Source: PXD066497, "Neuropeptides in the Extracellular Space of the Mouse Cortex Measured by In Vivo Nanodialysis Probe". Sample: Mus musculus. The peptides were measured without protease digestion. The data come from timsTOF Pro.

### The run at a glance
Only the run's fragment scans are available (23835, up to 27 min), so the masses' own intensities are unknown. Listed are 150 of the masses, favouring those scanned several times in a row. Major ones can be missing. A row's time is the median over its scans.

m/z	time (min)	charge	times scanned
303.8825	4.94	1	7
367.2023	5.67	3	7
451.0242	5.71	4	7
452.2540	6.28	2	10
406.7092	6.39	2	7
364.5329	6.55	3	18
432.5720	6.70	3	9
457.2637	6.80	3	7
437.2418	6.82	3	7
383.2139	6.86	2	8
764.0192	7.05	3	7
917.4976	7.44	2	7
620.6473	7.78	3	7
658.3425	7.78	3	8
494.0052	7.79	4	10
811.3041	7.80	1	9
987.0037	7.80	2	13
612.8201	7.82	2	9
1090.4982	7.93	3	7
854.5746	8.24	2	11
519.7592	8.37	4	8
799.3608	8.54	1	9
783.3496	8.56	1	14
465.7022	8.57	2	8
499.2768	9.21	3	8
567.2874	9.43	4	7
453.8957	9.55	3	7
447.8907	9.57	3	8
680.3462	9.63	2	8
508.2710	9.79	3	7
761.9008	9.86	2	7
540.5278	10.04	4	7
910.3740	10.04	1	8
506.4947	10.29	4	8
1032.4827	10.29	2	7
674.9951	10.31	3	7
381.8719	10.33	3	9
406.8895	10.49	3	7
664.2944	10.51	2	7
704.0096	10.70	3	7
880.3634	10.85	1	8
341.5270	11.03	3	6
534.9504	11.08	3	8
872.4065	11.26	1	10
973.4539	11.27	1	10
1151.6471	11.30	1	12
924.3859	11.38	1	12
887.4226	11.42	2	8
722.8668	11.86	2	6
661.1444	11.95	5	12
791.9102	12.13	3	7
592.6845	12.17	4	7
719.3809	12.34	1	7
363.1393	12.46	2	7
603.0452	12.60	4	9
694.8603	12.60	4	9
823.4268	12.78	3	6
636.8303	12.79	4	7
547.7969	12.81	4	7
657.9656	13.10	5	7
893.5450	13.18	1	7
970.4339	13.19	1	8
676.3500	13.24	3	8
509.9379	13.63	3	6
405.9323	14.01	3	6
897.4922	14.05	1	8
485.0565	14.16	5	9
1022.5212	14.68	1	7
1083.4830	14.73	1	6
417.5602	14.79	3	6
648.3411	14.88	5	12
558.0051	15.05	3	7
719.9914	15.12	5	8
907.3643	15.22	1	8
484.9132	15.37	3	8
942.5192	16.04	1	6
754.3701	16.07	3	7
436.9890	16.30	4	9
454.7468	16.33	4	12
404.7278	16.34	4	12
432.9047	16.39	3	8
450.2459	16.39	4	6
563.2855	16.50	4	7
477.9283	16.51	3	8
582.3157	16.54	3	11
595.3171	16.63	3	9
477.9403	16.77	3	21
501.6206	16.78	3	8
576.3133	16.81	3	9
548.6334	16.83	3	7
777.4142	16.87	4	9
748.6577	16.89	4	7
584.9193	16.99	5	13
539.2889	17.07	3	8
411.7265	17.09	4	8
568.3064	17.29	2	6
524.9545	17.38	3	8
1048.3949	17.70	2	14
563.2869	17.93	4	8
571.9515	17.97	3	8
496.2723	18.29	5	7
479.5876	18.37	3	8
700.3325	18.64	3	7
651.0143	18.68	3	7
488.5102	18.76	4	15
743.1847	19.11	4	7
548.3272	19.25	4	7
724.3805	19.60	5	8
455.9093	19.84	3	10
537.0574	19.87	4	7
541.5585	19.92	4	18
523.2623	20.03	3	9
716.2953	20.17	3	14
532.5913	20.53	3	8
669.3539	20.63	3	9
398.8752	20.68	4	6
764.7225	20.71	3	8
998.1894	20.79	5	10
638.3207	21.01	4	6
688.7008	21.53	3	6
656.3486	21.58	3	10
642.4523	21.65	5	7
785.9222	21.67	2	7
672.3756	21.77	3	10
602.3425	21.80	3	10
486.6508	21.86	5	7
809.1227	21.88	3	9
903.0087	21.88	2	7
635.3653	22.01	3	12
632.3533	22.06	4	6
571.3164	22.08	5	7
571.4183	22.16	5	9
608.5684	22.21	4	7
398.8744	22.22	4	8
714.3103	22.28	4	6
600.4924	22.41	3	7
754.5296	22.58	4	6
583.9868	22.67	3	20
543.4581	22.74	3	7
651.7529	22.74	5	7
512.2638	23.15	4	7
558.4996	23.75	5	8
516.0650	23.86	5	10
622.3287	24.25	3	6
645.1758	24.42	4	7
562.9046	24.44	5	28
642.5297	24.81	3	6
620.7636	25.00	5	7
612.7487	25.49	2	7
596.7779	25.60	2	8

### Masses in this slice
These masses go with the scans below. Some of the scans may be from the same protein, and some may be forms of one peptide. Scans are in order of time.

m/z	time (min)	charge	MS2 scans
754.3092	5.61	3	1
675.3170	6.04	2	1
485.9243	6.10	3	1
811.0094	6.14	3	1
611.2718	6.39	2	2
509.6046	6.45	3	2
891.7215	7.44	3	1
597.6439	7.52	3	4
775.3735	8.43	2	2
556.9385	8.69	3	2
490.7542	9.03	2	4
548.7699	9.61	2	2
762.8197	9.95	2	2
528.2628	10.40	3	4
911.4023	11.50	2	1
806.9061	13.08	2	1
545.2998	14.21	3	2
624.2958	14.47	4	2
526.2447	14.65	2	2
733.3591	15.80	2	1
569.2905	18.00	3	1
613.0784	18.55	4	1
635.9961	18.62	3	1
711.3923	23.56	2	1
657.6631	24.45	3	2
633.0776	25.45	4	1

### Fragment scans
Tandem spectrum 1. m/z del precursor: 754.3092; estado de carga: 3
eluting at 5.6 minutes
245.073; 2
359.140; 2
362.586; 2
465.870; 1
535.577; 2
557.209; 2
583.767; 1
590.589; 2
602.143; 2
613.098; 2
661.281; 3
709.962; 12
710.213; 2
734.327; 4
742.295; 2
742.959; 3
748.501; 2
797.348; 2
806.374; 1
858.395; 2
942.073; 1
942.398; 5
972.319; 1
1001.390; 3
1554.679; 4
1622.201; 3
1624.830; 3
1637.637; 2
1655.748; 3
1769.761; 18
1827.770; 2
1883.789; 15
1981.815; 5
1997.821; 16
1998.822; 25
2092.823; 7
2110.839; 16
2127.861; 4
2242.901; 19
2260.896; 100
Fragment ions: 858.395 b8 | 734.327 b13^2+ | 1554.679 b14 +S | 1655.748 b15 +T | 1769.761 b16 +N | 1883.789 b17 +N | 942.398 b17^2+ | 1998.822 b18 +D | 2127.861 b19 +E | 245.073 y2-18 | 661.281 b12-17^2+ | 1981.815 b18-17 | 2110.839 b19-17 | 2260.896 p
Candidates, best first:
  TGDNRAKDSHQQESTNNDED 90%

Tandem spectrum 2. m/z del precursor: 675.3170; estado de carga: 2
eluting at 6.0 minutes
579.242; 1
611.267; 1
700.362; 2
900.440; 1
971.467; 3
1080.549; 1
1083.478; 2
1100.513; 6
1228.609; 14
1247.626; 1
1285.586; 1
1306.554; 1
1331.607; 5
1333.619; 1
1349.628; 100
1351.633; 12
Fragment ions: 579.242 y5 | 611.267 y12^2+ | 700.362 b7 | 900.440 b9 +AE | 971.467 b10 +A | 1100.513 b11 +E | 1228.609 b12 +K | 1083.478 b11-17 | 1349.628 p
Candidates, best first:
  KGEEGAKAEAEKC 99%

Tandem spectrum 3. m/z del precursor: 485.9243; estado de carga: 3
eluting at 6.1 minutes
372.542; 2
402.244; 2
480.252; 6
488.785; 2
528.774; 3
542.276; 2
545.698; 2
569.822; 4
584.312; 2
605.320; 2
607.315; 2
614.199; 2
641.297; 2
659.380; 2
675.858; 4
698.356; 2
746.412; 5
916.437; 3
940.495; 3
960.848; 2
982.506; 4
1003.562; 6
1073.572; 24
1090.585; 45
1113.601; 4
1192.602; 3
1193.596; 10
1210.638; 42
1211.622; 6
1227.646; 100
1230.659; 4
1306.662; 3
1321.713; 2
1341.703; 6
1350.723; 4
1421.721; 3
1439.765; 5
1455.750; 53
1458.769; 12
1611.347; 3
Fragment ions: 402.244 y3 +RLN | 659.380 y5 +KE | 746.412 y6 +S | 1003.562 y8 +TR | 1090.585 y9 +S | 1227.646 y10 +H | 1210.638 b10 | 1073.572 y9-17 | 605.320 y10-18^2+ | 1192.602 b10-18 | 1193.596 b10-17 | 1306.662 b11-17 | 480.252 p-17^3+ | 1455.750 p
Candidates, best first:
  DIHSTRSKERLN 99%

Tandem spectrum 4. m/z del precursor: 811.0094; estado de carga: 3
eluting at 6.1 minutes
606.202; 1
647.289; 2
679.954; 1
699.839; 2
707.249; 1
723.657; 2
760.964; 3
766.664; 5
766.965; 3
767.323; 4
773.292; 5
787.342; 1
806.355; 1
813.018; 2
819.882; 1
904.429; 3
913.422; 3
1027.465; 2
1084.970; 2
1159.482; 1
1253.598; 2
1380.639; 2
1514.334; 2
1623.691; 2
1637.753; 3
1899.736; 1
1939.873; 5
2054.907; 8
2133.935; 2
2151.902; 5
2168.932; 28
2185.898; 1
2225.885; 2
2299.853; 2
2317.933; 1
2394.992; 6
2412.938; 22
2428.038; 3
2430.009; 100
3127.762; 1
Compared with scan 1, the neutral mass is about 170.10 Da heavier. Shifted by that mass, divided by the ion's charge: that scan's b16 to 1939.873 (b18 here), b17^2+ to 1027.465 (b19^2+ here), b18 to 2168.932 (b20 here).
Fragment ions: 606.202 y5 | 707.249 y6 +T | 2317.933 y21 | 1159.482 y21^2+ | 1380.639 b13 | 1637.753 b15 +QE | 913.422 b17^2+ +ST | 1939.873 b18 +N | 1027.465 b19^2+ +N | 2168.932 b20 +D | 1084.970 b20^2+ | 904.429 b17-18^2+ | 2151.902 b20-17
Candidates, best first:
  LGTGDNRAKDSHQQESTNNDED 90%

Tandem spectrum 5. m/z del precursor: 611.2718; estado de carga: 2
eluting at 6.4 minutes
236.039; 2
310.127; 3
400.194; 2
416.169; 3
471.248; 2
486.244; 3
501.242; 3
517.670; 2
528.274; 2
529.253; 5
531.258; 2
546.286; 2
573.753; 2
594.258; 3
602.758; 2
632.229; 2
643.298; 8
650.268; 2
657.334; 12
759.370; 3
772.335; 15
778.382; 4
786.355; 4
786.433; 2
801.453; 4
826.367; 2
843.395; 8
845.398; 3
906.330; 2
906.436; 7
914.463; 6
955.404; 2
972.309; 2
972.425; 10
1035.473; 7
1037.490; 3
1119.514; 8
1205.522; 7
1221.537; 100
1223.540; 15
Compared with scan 2, this peptide measures about 128.09 Da lighter. Moved by the same mass: scan 2's b9 to 772.335 (b8 here), b10 to 843.395 (b9 here), b11 to 972.425 (b10 here).
Fragment ions: 778.382 y7 | 906.436 y9 +GA | 1035.473 y10 +E | 643.298 b7 | 772.335 b8 +E | 843.395 b9 +A | 972.425 b10 +E | 573.753 y11-18^2+ | 826.367 b9-17 | 955.404 b10-17 | 602.758 p-17^2+ | 1221.537 p
Candidates, best first:
  GEEGAKAEAEKC 99%

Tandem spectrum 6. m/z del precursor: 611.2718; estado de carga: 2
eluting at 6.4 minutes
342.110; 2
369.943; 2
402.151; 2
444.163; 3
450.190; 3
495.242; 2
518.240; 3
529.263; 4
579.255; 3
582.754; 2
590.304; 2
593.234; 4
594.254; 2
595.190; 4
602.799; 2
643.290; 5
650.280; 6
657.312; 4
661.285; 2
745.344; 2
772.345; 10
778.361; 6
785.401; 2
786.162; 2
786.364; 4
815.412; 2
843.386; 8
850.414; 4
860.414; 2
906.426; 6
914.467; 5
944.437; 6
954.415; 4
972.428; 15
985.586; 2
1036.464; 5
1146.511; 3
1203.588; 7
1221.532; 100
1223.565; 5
The same precursor as scan 5 and at about the same time. Recurring here: that scan's b8, b9, b10 and y9.
Fragment ions: 579.255 y5 | 650.280 y6 +A | 778.361 y7 +K | 906.426 y9 +GA | 518.240 y10^2+ +E | 582.754 y11^2+ +E | 772.345 b8 | 843.386 b9 +A | 972.428 b10 +E | 1146.511 y11-18 | 954.415 b10-18 | 1221.532 p
Candidates, best first:
  GEEGAKAEAEKC 99%

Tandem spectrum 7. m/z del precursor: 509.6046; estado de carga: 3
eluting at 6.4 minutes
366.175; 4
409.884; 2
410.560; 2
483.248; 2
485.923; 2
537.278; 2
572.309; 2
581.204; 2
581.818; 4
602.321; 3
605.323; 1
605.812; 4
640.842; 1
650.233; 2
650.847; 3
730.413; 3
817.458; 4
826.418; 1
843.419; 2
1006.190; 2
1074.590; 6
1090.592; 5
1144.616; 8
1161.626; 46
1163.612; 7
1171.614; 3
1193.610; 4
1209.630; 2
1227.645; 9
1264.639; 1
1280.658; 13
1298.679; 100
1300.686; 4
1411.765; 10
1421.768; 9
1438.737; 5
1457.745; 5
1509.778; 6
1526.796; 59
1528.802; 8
Relative to scan 3, the neutral mass is about 71.04 Da heavier. Shifted by that mass: scan 3's y5 to 730.413 (y6 here), y8 to 1074.590 (y9 here), y9 to 1161.626 (y10 here), y10 to 1298.679 (y11 here).
Fragment ions: 602.321 y5 | 730.413 y6 +K | 1074.590 y9 +TRS | 1161.626 y10 +S | 1298.679 y11 +H | 1411.765 y12 +I | 366.175 b3 +DIH | 605.812 b10^2+ | 572.309 y10-18^2+ | 1280.658 y11-18 | 640.842 y11-18^2+ | 1526.796 p
Candidates, best first:
  DIHSTRSKERLNA 99%

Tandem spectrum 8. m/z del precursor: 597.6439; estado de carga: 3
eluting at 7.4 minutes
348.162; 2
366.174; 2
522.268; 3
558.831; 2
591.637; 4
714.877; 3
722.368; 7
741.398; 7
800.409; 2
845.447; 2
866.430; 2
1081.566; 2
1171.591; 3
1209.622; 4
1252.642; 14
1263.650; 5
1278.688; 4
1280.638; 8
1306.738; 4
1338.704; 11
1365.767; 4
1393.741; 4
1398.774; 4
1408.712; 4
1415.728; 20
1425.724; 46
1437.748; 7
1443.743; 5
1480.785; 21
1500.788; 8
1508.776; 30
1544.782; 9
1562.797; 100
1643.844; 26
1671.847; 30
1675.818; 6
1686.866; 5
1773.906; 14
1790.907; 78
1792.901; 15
Relative to scan 7, this peptide measures about 264.12 Da heavier. Shared peaks include scan 7's b3. Shifted by that mass: that scan's y5 to 866.430 (y7 here), y9 to 1338.704 (y11 here), y10 to 1425.724 (y12 here), y11 to 1562.797 (y13 here).
Fragment ions: 866.430 y7 | 1081.566 y9 +SK | 1338.704 y11 +TR | 1425.724 y12 +S | 1562.797 y13 +H | 366.174 b3 +DIH | 1437.748 b12 | 1508.776 b13 +A | 1671.847 b14 +Y | 1408.712 y12-17 | 1544.782 y13-18 | 348.162 b3-18 | 1480.785 a13 | 1643.844 a14 | 591.637 p-18^3+ | 1790.907 p
Candidates, best first:
  DIHSTRSKERLNAYT 99%

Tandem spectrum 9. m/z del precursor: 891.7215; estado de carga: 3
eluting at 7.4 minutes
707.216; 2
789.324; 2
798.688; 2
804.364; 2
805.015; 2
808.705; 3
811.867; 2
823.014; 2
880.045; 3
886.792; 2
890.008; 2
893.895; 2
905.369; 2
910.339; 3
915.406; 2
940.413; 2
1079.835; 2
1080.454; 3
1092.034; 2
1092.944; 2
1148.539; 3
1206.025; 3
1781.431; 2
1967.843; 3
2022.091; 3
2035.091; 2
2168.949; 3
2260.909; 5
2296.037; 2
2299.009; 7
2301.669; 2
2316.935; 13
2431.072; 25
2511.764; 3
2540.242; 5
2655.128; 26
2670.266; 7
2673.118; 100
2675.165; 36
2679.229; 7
Fragment ions: 1080.454 y19^2+ | 2260.909 y20 +T | 2431.072 y22 +LG | 2296.037 b21 | 1148.539 b21^2+ | 1206.025 b22^2+ +D
Candidates, best first:
  ELLGTGDNRAKDSHQQESTNNDED 60%
  none of these 40%

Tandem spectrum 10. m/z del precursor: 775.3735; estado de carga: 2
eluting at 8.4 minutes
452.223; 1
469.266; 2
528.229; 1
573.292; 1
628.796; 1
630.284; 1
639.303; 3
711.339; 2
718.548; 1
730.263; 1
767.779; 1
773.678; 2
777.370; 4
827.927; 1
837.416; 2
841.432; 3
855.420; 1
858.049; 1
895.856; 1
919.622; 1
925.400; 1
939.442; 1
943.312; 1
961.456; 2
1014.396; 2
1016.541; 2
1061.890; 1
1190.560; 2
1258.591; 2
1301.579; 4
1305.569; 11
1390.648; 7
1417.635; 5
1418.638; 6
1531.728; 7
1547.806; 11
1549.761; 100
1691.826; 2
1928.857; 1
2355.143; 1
Fragment ions: 1258.591 y11 | 837.416 b7 | 1305.569 b11 | 1418.638 b12 +L
Candidates, best first:
  YKDSSKQDESHLL 50%
  none of these 50%

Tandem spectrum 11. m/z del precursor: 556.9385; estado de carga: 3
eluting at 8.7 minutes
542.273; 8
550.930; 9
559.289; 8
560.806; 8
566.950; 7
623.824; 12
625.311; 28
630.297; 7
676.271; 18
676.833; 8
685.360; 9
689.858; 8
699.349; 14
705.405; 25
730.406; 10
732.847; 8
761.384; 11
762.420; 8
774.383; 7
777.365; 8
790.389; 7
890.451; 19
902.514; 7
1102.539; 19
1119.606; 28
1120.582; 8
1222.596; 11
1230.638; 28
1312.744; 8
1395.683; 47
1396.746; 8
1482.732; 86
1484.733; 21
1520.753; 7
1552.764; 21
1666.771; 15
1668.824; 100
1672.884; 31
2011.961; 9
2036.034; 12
Fragment ions: 1482.732 y13 | 1102.539 b10 | 689.858 b12^2+ +IY | 790.389 b14^2+ +SN | 625.311 y11-17^2+ | 761.384 y14-18^2+ | 550.930 p-18^3+
Candidates, best first:
  EGICIAHSYKIYSNA 20%
  SPSPGTRGRRGGPEGNS 10%
  none of these 70%
Another sequence also explains some of the peaks.

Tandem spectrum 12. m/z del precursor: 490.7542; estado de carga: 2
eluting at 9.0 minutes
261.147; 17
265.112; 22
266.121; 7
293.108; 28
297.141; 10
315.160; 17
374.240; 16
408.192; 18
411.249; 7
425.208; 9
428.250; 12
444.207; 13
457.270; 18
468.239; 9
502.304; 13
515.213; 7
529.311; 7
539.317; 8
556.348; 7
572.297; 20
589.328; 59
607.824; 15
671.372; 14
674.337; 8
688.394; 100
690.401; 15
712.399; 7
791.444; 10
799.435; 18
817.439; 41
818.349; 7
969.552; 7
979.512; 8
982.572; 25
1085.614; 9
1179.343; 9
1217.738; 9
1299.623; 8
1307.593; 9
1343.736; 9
Fragment ions: 374.240 y3 +LKN | 502.304 y4 +Q | 589.328 y5 +S | 688.394 y6 +V | 817.439 y7 +E | 293.108 b2 +YE | 572.297 y5-17 | 671.372 y6-17 | 799.435 y7-18 | 428.250 int VSQL | 444.207 int EVSQ
Candidates, best first:
  YEVSQLKN 98%

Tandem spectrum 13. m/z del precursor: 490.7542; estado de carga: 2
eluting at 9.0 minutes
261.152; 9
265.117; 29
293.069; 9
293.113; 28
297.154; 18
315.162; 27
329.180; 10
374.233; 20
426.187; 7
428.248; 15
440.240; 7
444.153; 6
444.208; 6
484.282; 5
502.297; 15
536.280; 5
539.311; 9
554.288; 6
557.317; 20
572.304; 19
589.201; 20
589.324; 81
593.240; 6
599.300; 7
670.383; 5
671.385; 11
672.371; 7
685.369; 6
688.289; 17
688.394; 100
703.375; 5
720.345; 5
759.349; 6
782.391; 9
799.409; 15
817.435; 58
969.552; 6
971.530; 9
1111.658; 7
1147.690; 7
The same precursor as scan 12 and at about the same time. Recurring here: scan 12's b2, y3, y4, y5, y6 and y7.
Fragment ions: 261.152 y2 +KN | 374.233 y3 +L | 502.297 y4 +Q | 589.324 y5 +S | 688.394 y6 +V | 817.435 y7 +E | 293.113 b2 +YE | 720.345 b6 | 484.282 y4-18 | 572.304 y5-17 | 670.383 y6-18 | 671.385 y6-17 | 799.409 y7-18 | 265.117 a2 | 297.154 int VSQ-18 | 315.162 int VSQ | 329.180 int SQL | 428.248 int VSQL | 444.208 int EVSQ
Candidates, best first:
  YEVSQLKN 98%

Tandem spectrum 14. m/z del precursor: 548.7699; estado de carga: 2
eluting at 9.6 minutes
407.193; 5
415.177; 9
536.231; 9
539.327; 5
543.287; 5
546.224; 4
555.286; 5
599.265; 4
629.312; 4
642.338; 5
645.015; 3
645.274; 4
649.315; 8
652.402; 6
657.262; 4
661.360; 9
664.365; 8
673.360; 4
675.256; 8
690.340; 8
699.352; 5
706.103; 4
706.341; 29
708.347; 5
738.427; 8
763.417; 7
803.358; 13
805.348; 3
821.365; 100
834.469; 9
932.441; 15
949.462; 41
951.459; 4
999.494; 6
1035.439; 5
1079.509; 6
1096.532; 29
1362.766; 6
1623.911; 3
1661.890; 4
Fragment ions: 407.193 y3 +MEK | 536.231 y4 +E | 649.315 y5 +L | 706.341 y6 +G | 821.365 y7 +D | 949.462 y8 +K | 690.340 b6 | 803.358 y7-18 | 932.441 y8-17 | 543.287 b5-18 | 1096.532 p | 415.177 int DGLE
Candidates, best first:
  FKDGLEMEK 99%

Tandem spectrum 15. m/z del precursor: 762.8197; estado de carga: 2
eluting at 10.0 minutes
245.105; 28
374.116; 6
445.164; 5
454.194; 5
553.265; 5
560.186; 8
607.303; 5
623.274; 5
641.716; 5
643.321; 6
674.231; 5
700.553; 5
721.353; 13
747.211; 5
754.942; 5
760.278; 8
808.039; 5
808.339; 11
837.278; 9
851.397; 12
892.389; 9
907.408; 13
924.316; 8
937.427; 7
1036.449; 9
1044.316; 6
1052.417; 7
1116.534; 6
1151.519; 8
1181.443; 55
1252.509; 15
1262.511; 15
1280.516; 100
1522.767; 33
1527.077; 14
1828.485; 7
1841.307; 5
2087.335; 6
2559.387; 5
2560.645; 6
Fragment ions: 851.397 y7 | 1151.519 y10 +GEN | 374.116 b3 +DEE | 560.186 b5 +GE | 674.231 b6 +N | 837.278 b7 +Y | 924.316 b8 +S | 1052.417 b9 +K | 1181.443 b10 +E | 1280.516 b11 +V | 1262.511 b11-18
Candidates, best first:
  DEEGENYSKEVPE 99%

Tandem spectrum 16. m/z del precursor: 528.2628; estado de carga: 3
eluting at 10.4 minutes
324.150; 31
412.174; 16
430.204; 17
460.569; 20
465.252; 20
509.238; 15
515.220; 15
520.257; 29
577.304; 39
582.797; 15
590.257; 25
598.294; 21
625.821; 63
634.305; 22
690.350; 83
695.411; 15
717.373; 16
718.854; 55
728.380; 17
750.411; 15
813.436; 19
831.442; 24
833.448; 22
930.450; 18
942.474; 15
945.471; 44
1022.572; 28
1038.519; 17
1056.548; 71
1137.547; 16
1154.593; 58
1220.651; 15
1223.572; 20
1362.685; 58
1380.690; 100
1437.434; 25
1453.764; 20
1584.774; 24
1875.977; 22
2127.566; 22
Fragment ions: 590.257 b5 | 831.442 b7 +KL | 1056.548 b9 +PQ | 577.304 b10^2+ +P | 625.821 b11^2+ +P | 690.350 b12^2+ +E | 718.854 b13^2+ +G | 509.238 y5-18 | 813.436 b7-18 | 520.257 b9-17^2+
Candidates, best first:
  SKENMKLPQPPEGQ 99%

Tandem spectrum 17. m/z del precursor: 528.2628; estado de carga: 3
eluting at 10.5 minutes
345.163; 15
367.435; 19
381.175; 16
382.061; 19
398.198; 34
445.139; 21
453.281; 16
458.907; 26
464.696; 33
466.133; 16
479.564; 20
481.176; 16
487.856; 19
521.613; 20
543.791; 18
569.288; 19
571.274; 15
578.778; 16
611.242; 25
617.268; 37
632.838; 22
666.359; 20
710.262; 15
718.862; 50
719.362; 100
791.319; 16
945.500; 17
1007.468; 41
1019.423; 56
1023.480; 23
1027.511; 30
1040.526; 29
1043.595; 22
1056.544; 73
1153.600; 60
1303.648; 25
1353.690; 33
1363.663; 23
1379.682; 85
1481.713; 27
Fragment ions: 1056.544 b9 | 1153.600 b10 +P | 1379.682 b12 +PE | 718.862 b13^2+ +G | 381.175 int PPEG
Candidates, best first:
  SKENMKLPQPPEGQ 55%
  none of these 45%

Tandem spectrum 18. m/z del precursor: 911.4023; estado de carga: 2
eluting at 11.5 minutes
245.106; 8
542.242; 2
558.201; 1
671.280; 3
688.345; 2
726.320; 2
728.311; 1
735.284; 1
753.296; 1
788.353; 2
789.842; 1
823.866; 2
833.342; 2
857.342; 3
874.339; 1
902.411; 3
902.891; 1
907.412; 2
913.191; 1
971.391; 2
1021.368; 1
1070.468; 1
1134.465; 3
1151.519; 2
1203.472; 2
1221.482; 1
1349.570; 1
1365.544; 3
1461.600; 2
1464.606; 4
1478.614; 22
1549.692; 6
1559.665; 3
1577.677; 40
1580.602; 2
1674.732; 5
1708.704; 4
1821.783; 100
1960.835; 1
Relative to scan 15, this peptide measures about 297.17 Da heavier. The peaks in common include that scan's y10. Moved by the same mass: that scan's b3 to 671.280 (b6 here), b5 to 857.342 (b8 here), b6 to 971.391 (b9 here), b7 to 1134.465 (b10 here), b8 to 1221.482 (b11 here).
Fragment ions: 688.345 y6 | 1151.519 y10 | 1708.704 y15 | 542.242 b5 | 671.280 b6 +E | 728.311 b7 +G | 857.342 b8 +E | 971.391 b9 +N | 1134.465 b10 +Y | 1221.482 b11 +S | 1349.570 b12 +K | 1478.614 b13 +E | 1577.677 b14 +V | 1674.732 b15 +P | 1203.472 b11-18 | 1461.600 b13-17 | 1559.665 b14-18 | 1549.692 a14 | 902.891 p-17^2+ | 1821.783 p | 558.201 int PSDEE
Candidates, best first:
  LPSDEEGENYSKEVPE 99%

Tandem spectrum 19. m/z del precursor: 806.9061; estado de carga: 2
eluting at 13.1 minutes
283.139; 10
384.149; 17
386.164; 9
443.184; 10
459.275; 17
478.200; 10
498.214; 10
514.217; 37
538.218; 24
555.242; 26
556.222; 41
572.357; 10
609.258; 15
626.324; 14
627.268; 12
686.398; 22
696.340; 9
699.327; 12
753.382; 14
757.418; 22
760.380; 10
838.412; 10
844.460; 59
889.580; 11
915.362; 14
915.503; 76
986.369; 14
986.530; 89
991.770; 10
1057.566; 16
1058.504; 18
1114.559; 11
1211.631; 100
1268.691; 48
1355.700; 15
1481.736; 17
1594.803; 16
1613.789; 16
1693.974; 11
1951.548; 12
Fragment ions: 459.275 y4 | 572.357 y5 +L | 686.398 y6 +N | 757.418 y7 +A | 844.460 y8 +S | 915.503 y9 +A | 986.530 y10 +A | 1057.566 y11 +A | 1211.631 y13 +PG | 1268.691 y14 +G | 1355.700 y15 +S | 627.268 b8 | 626.324 y14-17^2+ | 1481.736 y17-18 | 384.149 b5-18 | 538.218 b7-18 | 609.258 b8-18 | 283.139 int GPGA
Candidates, best first:
  (+42.01)-ASGSGPGAAASANLNAVR 99%

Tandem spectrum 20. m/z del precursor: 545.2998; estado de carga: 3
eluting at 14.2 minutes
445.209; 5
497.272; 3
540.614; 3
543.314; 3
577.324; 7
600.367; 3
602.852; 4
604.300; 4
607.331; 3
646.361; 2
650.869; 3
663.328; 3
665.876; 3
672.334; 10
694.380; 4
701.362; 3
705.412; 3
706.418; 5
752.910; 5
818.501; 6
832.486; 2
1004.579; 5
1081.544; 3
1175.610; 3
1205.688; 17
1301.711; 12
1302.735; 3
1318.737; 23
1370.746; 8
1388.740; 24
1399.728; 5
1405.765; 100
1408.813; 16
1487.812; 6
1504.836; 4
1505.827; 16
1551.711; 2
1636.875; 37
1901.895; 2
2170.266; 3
Fragment ions: 577.324 y5 | 705.412 y6 +K | 818.501 y7 +L | 1004.579 y8 +W | 602.852 y10^2+ +LS | 1318.737 y11 +N | 1405.765 y12 +S | 1504.836 y13 +V | 1301.711 y11-17 | 650.869 y11-18^2+ | 1388.740 y12-17 | 694.380 y12-18^2+ | 1487.812 y13-17
Candidates, best first:
  (+42.01)-SVSNLSWLKKKSQS 99%

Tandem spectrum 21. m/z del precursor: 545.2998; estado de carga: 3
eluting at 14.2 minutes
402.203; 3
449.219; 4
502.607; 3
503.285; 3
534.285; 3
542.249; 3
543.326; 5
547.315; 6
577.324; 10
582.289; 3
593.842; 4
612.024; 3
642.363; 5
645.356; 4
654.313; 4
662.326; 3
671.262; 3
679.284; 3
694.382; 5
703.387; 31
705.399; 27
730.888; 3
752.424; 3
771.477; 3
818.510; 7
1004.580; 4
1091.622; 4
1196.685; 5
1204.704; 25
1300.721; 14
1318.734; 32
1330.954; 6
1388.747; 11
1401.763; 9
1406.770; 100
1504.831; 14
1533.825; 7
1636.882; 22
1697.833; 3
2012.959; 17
The same precursor as scan 20 and at about the same time. Shared peaks include scan 20's y5, y7, y8, y11 and y13.
Fragment ions: 577.324 y5 | 818.510 y7 +LK | 1004.580 y8 +W | 1091.622 y9 +S | 1204.704 y10 +L | 1318.734 y11 +N | 703.387 y12^2+ +S | 1504.831 y13 +V | 593.842 y10-18^2+ | 1300.721 y11-18 | 1388.747 y12-17 | 694.382 y12-18^2+
Candidates, best first:
  (+42.01)-SVSNLSWLKKKSQS 99%

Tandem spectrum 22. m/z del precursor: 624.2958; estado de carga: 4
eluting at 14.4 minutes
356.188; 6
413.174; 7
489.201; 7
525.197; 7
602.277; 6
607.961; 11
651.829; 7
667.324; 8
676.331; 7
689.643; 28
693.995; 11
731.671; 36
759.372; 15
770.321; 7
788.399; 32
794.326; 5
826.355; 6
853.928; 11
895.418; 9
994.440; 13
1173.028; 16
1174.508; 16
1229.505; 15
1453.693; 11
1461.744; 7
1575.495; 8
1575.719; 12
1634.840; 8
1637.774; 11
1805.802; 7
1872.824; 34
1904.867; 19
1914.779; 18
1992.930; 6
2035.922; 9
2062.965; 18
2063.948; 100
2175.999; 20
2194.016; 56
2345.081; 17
Fragment ions: none made
Candidates, best first: no reliable match

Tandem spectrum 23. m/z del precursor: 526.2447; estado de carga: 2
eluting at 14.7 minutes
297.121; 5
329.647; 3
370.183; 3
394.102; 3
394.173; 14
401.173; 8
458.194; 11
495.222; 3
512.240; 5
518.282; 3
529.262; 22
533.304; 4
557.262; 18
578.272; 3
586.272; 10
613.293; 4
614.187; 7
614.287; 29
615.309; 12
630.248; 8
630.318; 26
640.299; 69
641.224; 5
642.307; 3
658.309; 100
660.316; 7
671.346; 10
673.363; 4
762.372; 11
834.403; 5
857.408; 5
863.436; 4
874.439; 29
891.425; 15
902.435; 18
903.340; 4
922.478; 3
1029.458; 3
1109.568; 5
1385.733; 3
Fragment ions: 297.121 y2 +FM | 394.173 y3 +P | 495.222 y4 +T | 401.173 b3 +RED | 458.194 b4 +G | 557.262 b5 +V | 658.309 b6 +T | 902.435 b8 +PF | 640.299 b6-18 | 630.318 a6
Candidates, best first:
  REDGVTPFM 98%

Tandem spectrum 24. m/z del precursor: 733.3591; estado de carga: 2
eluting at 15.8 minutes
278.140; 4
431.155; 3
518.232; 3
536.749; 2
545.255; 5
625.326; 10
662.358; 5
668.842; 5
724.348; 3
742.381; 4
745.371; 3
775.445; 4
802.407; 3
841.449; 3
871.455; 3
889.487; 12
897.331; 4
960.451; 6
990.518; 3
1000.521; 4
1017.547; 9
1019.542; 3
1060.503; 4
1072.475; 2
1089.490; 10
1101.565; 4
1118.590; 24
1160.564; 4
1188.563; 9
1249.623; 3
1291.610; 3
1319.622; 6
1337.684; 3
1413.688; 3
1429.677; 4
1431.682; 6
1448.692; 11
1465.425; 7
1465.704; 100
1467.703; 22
Fragment ions: 662.358 y5 | 775.445 y6 +L | 889.487 y7 +N | 1017.547 y8 +Q | 1118.590 y9 +T | 1249.623 y10 +M | 625.326 y10^2+ | 668.842 y11^2+ +S | 960.451 b8 | 1089.490 b9 +E | 545.255 b9^2+ | 1188.563 b10 +V | 1319.622 b11 +M | 1000.521 y8-17 | 1101.565 y9-17 | 431.155 b4-18 | 1072.475 b9-17 | 1160.564 a10 | 1291.610 a11 | 724.348 p-18^2+ | 1465.704 p
Candidates, best first:
  (+42.01)-SSMTQNLREVMK 99%

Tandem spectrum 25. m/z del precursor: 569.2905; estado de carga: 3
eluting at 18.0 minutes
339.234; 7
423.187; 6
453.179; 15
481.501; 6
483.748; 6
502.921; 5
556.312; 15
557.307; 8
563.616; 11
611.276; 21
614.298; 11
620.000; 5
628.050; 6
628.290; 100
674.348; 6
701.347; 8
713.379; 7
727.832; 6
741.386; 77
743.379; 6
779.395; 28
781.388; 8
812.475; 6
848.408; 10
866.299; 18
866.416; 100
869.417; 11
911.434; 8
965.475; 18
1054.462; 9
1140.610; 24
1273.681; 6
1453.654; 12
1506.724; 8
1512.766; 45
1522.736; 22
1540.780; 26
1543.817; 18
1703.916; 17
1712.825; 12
Fragment ions: 453.179 y4 | 866.416 y8 | 965.475 y9 +V | 741.386 b6 | 1140.610 b10 | 1540.780 b14 | 848.408 y8-18 | 611.276 b5-17 | 483.748 b9-18^2+ | 563.616 p-17^3+
Candidates, best first:
  QLRDDIVSGRLPCSF 90%

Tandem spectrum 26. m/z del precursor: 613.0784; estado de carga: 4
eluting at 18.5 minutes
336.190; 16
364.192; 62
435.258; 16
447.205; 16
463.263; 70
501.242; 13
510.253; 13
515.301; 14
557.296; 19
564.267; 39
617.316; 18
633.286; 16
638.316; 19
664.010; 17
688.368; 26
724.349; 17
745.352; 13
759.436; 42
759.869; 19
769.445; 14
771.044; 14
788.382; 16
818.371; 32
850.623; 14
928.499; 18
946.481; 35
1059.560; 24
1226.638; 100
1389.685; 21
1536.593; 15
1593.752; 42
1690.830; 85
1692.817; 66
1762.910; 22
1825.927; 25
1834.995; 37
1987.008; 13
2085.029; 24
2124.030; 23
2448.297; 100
Fragment ions: 447.205 y4 | 818.371 y8 | 946.481 y9 +K | 1059.560 y10 +L | 1389.685 y13 +AQM | 1593.752 y15 +GF | 1690.830 y16 +P | 1987.008 y19 +PKA | 364.192 b3 +(+42.01)-ALH | 463.263 b4 +V | 759.436 b7 +PKA | 759.869 y14-18^2+ | 788.382 y15-18^2+ | 336.190 b6-17^2+ | 501.242 int PGFAQ
Candidates, best first:
  (+42.01)-ALHVPKAPGFAQMLKDGAKHFSG 90%

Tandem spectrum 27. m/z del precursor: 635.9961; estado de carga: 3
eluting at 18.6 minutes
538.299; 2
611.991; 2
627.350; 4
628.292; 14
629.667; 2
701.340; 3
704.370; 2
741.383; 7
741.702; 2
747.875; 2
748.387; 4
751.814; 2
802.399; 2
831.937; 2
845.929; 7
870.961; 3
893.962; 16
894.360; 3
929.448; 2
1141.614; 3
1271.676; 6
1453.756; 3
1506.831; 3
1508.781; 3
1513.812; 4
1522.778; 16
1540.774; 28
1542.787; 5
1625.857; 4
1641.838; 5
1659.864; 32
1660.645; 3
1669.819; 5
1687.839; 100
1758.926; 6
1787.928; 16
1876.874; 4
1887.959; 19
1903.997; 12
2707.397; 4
Fragment ions: 628.292 b5 | 741.383 b6 +I | 627.350 b11^2+ | 1453.756 b13 +PC | 1540.774 b14 +S | 1687.839 b15 +F | 893.962 b16^2+ +V | 1522.778 b14-18 | 1669.819 b15-18
Candidates, best first:
  QLRDDIVSGRLPCSFVT 90%

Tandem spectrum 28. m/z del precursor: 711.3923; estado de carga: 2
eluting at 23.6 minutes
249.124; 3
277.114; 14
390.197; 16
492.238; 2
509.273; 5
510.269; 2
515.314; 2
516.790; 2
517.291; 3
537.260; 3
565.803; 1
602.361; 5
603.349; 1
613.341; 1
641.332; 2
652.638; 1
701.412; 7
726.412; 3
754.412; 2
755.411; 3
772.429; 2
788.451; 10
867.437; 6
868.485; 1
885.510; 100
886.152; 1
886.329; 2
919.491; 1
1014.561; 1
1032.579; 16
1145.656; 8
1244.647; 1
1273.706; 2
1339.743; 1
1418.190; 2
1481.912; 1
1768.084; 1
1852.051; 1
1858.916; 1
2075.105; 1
Fragment ions: 602.361 y5 | 701.412 y6 +V | 788.451 y7 +S | 885.510 y8 +P | 1032.579 y9 +F | 516.790 y9^2+ | 1145.656 y10 +L | 277.114 b2 +FE | 390.197 b3 +L | 537.260 b4 +F | 868.485 y8-17 | 1014.561 y9-18 | 249.124 a2 | 509.273 a4 | 641.332 int PSVSRN
Candidates, best first:
  FELFPSVSRNLL 90%

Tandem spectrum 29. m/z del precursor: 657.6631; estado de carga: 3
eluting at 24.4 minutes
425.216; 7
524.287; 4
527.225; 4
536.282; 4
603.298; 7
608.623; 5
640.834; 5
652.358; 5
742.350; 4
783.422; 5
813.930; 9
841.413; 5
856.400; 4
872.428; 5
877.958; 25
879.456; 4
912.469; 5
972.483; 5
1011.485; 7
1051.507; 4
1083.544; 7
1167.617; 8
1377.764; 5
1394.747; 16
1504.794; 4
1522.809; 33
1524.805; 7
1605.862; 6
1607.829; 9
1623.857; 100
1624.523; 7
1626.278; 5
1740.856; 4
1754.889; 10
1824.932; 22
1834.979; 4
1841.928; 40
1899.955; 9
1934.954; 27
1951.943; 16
Against scan 24, this peptide measures about 505.26 Da heavier. Moved by the same mass: that scan's y5 to 1167.617 (y9 here), y7 to 1394.747 (y11 here), y8 to 1522.809 (y12 here), y9 to 1623.857 (y13 here), y10 to 1754.889 (y14 here).
Fragment ions: 425.216 y3 +MFK | 524.287 y4 +V | 783.422 y6 +MK | 1167.617 y9 +REV | 1394.747 y11 +NL | 1522.809 y12 +Q | 1623.857 y13 +T | 1754.889 y14 +M | 877.958 y14^2+ | 1841.928 y15 +S | 1504.794 y12-18 | 1605.862 y13-18 | 1824.932 y15-17 | 912.469 y15-18^2+
Candidates, best first:
  (+42.01)-SSMTQNLREVMKVMFK 99%

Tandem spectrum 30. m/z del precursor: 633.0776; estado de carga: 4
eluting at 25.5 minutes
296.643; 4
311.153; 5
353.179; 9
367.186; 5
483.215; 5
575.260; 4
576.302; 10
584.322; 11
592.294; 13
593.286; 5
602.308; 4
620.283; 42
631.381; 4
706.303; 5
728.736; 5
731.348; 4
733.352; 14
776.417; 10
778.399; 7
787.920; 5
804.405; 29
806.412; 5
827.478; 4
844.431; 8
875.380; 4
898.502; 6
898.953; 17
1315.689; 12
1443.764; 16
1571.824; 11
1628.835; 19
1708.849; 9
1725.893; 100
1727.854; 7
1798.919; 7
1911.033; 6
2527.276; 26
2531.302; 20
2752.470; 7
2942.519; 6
Fragment ions: 602.308 y6 | 731.348 y7 +E | 844.431 y8 +I | 1315.689 y12 | 1443.764 y13 +Q | 1571.824 y14 +Q | 1628.835 y15 +G | 1725.893 y16 +P | 620.283 b5 | 367.186 b6^2+ +L | 804.405 b7 +A | 806.412 y15-17^2+ | 1708.849 y16-17 | 592.294 a5 | 776.417 a7
Candidates, best first:
  PRDNHLAPGQQTTLRIEGNQGAR 90%

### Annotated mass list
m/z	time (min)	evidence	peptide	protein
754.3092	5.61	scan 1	TGDNRAKDSHQQESTNNDED	Penk
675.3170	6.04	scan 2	KGEEGAKAEAEKC	Mt3
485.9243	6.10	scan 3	DIHSTRSKERLN	Gpm6a
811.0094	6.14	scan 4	LGTGDNRAKDSHQQESTNNDED	Penk
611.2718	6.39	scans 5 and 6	GEEGAKAEAEKC	Mt3
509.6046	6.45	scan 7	DIHSTRSKERLNA	Gpm6a
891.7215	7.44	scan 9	ELLGTGDNRAKDSHQQESTNNDED (uncertain)	Penk, if the peptide is right
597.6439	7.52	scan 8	DIHSTRSKERLNAYT	Gpm6a
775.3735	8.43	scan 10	YKDSSKQDESHLL (uncertain)	Penk, if the peptide is right
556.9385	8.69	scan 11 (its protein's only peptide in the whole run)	EGICIAHSYKIYSNA (only a guess)	Grm5, if the peptide is right (rests on one peptide)
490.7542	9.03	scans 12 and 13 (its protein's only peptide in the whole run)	YEVSQLKN	Cndp2 (rests on one peptide)
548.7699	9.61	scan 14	FKDGLEMEK	Tpt1
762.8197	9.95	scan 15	DEEGENYSKEVPE	Penk
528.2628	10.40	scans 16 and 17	SKENMKLPQPPEGQ	Ube2v1 (or a close relative)
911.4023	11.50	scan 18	LPSDEEGENYSKEVPE	Penk
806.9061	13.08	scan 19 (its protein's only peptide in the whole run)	(+42.01)-ASGSGPGAAASANLNAVR	Mzt1 (rests on one peptide)
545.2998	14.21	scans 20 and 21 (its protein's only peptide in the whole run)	(+42.01)-SVSNLSWLKKKSQS	Oxr1 (rests on one peptide)
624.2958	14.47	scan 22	unknown	-
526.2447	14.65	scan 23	REDGVTPFM	Tpt1
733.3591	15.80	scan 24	(+42.01)-SSMTQNLREVMK	Acot13
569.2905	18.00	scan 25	QLRDDIVSGRLPCSF	Epb41l3
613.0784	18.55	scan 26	(+42.01)-ALHVPKAPGFAQMLKDGAKHFSG	Cct8
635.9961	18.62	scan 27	QLRDDIVSGRLPCSFVT	Epb41l3
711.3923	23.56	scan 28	FELFPSVSRNLL	Dnpep
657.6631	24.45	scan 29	(+42.01)-SSMTQNLREVMKVMFK	Acot13
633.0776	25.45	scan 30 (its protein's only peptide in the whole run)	PRDNHLAPGQQTTLRIEGNQGAR	C3 (rests on one peptide)

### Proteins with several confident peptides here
- Scans 1, 4, 15 and 18: 4 peptides of Proenkephalin-A (Penk, P22005). These scans cover residues 161-182 and 242-257 of its 268 residues. Scans 9 and 10 may belong here too.
- Scans 2, 5 and 6: 2 peptides of Metallothionein-3 (Mt3, P28184). These scans cover residues 52-64 of its 68 residues.
- Scans 3, 7 and 8: 3 peptides of Neuronal membrane glycoprotein M6-a (Gpm6a, P35802). These scans cover residues 264-278 of its 278 residues.
- Scans 14 and 23: 2 peptides of Translationally-controlled tumor protein (Tpt1, P63028). These scans cover residues 152-160 and 163-171 of its 172 residues.
- Scans 24 and 29: 2 peptides of Acyl-coenzyme A thioesterase 13 (Acot13, Q9CQR4). These scans cover residues 2-17 of its 140 residues.
- Scans 25 and 27: 2 peptides of Band 4.1-like protein 3 (Epb41l3, Q9WV92). These scans cover residues 216-232 of its 929 residues.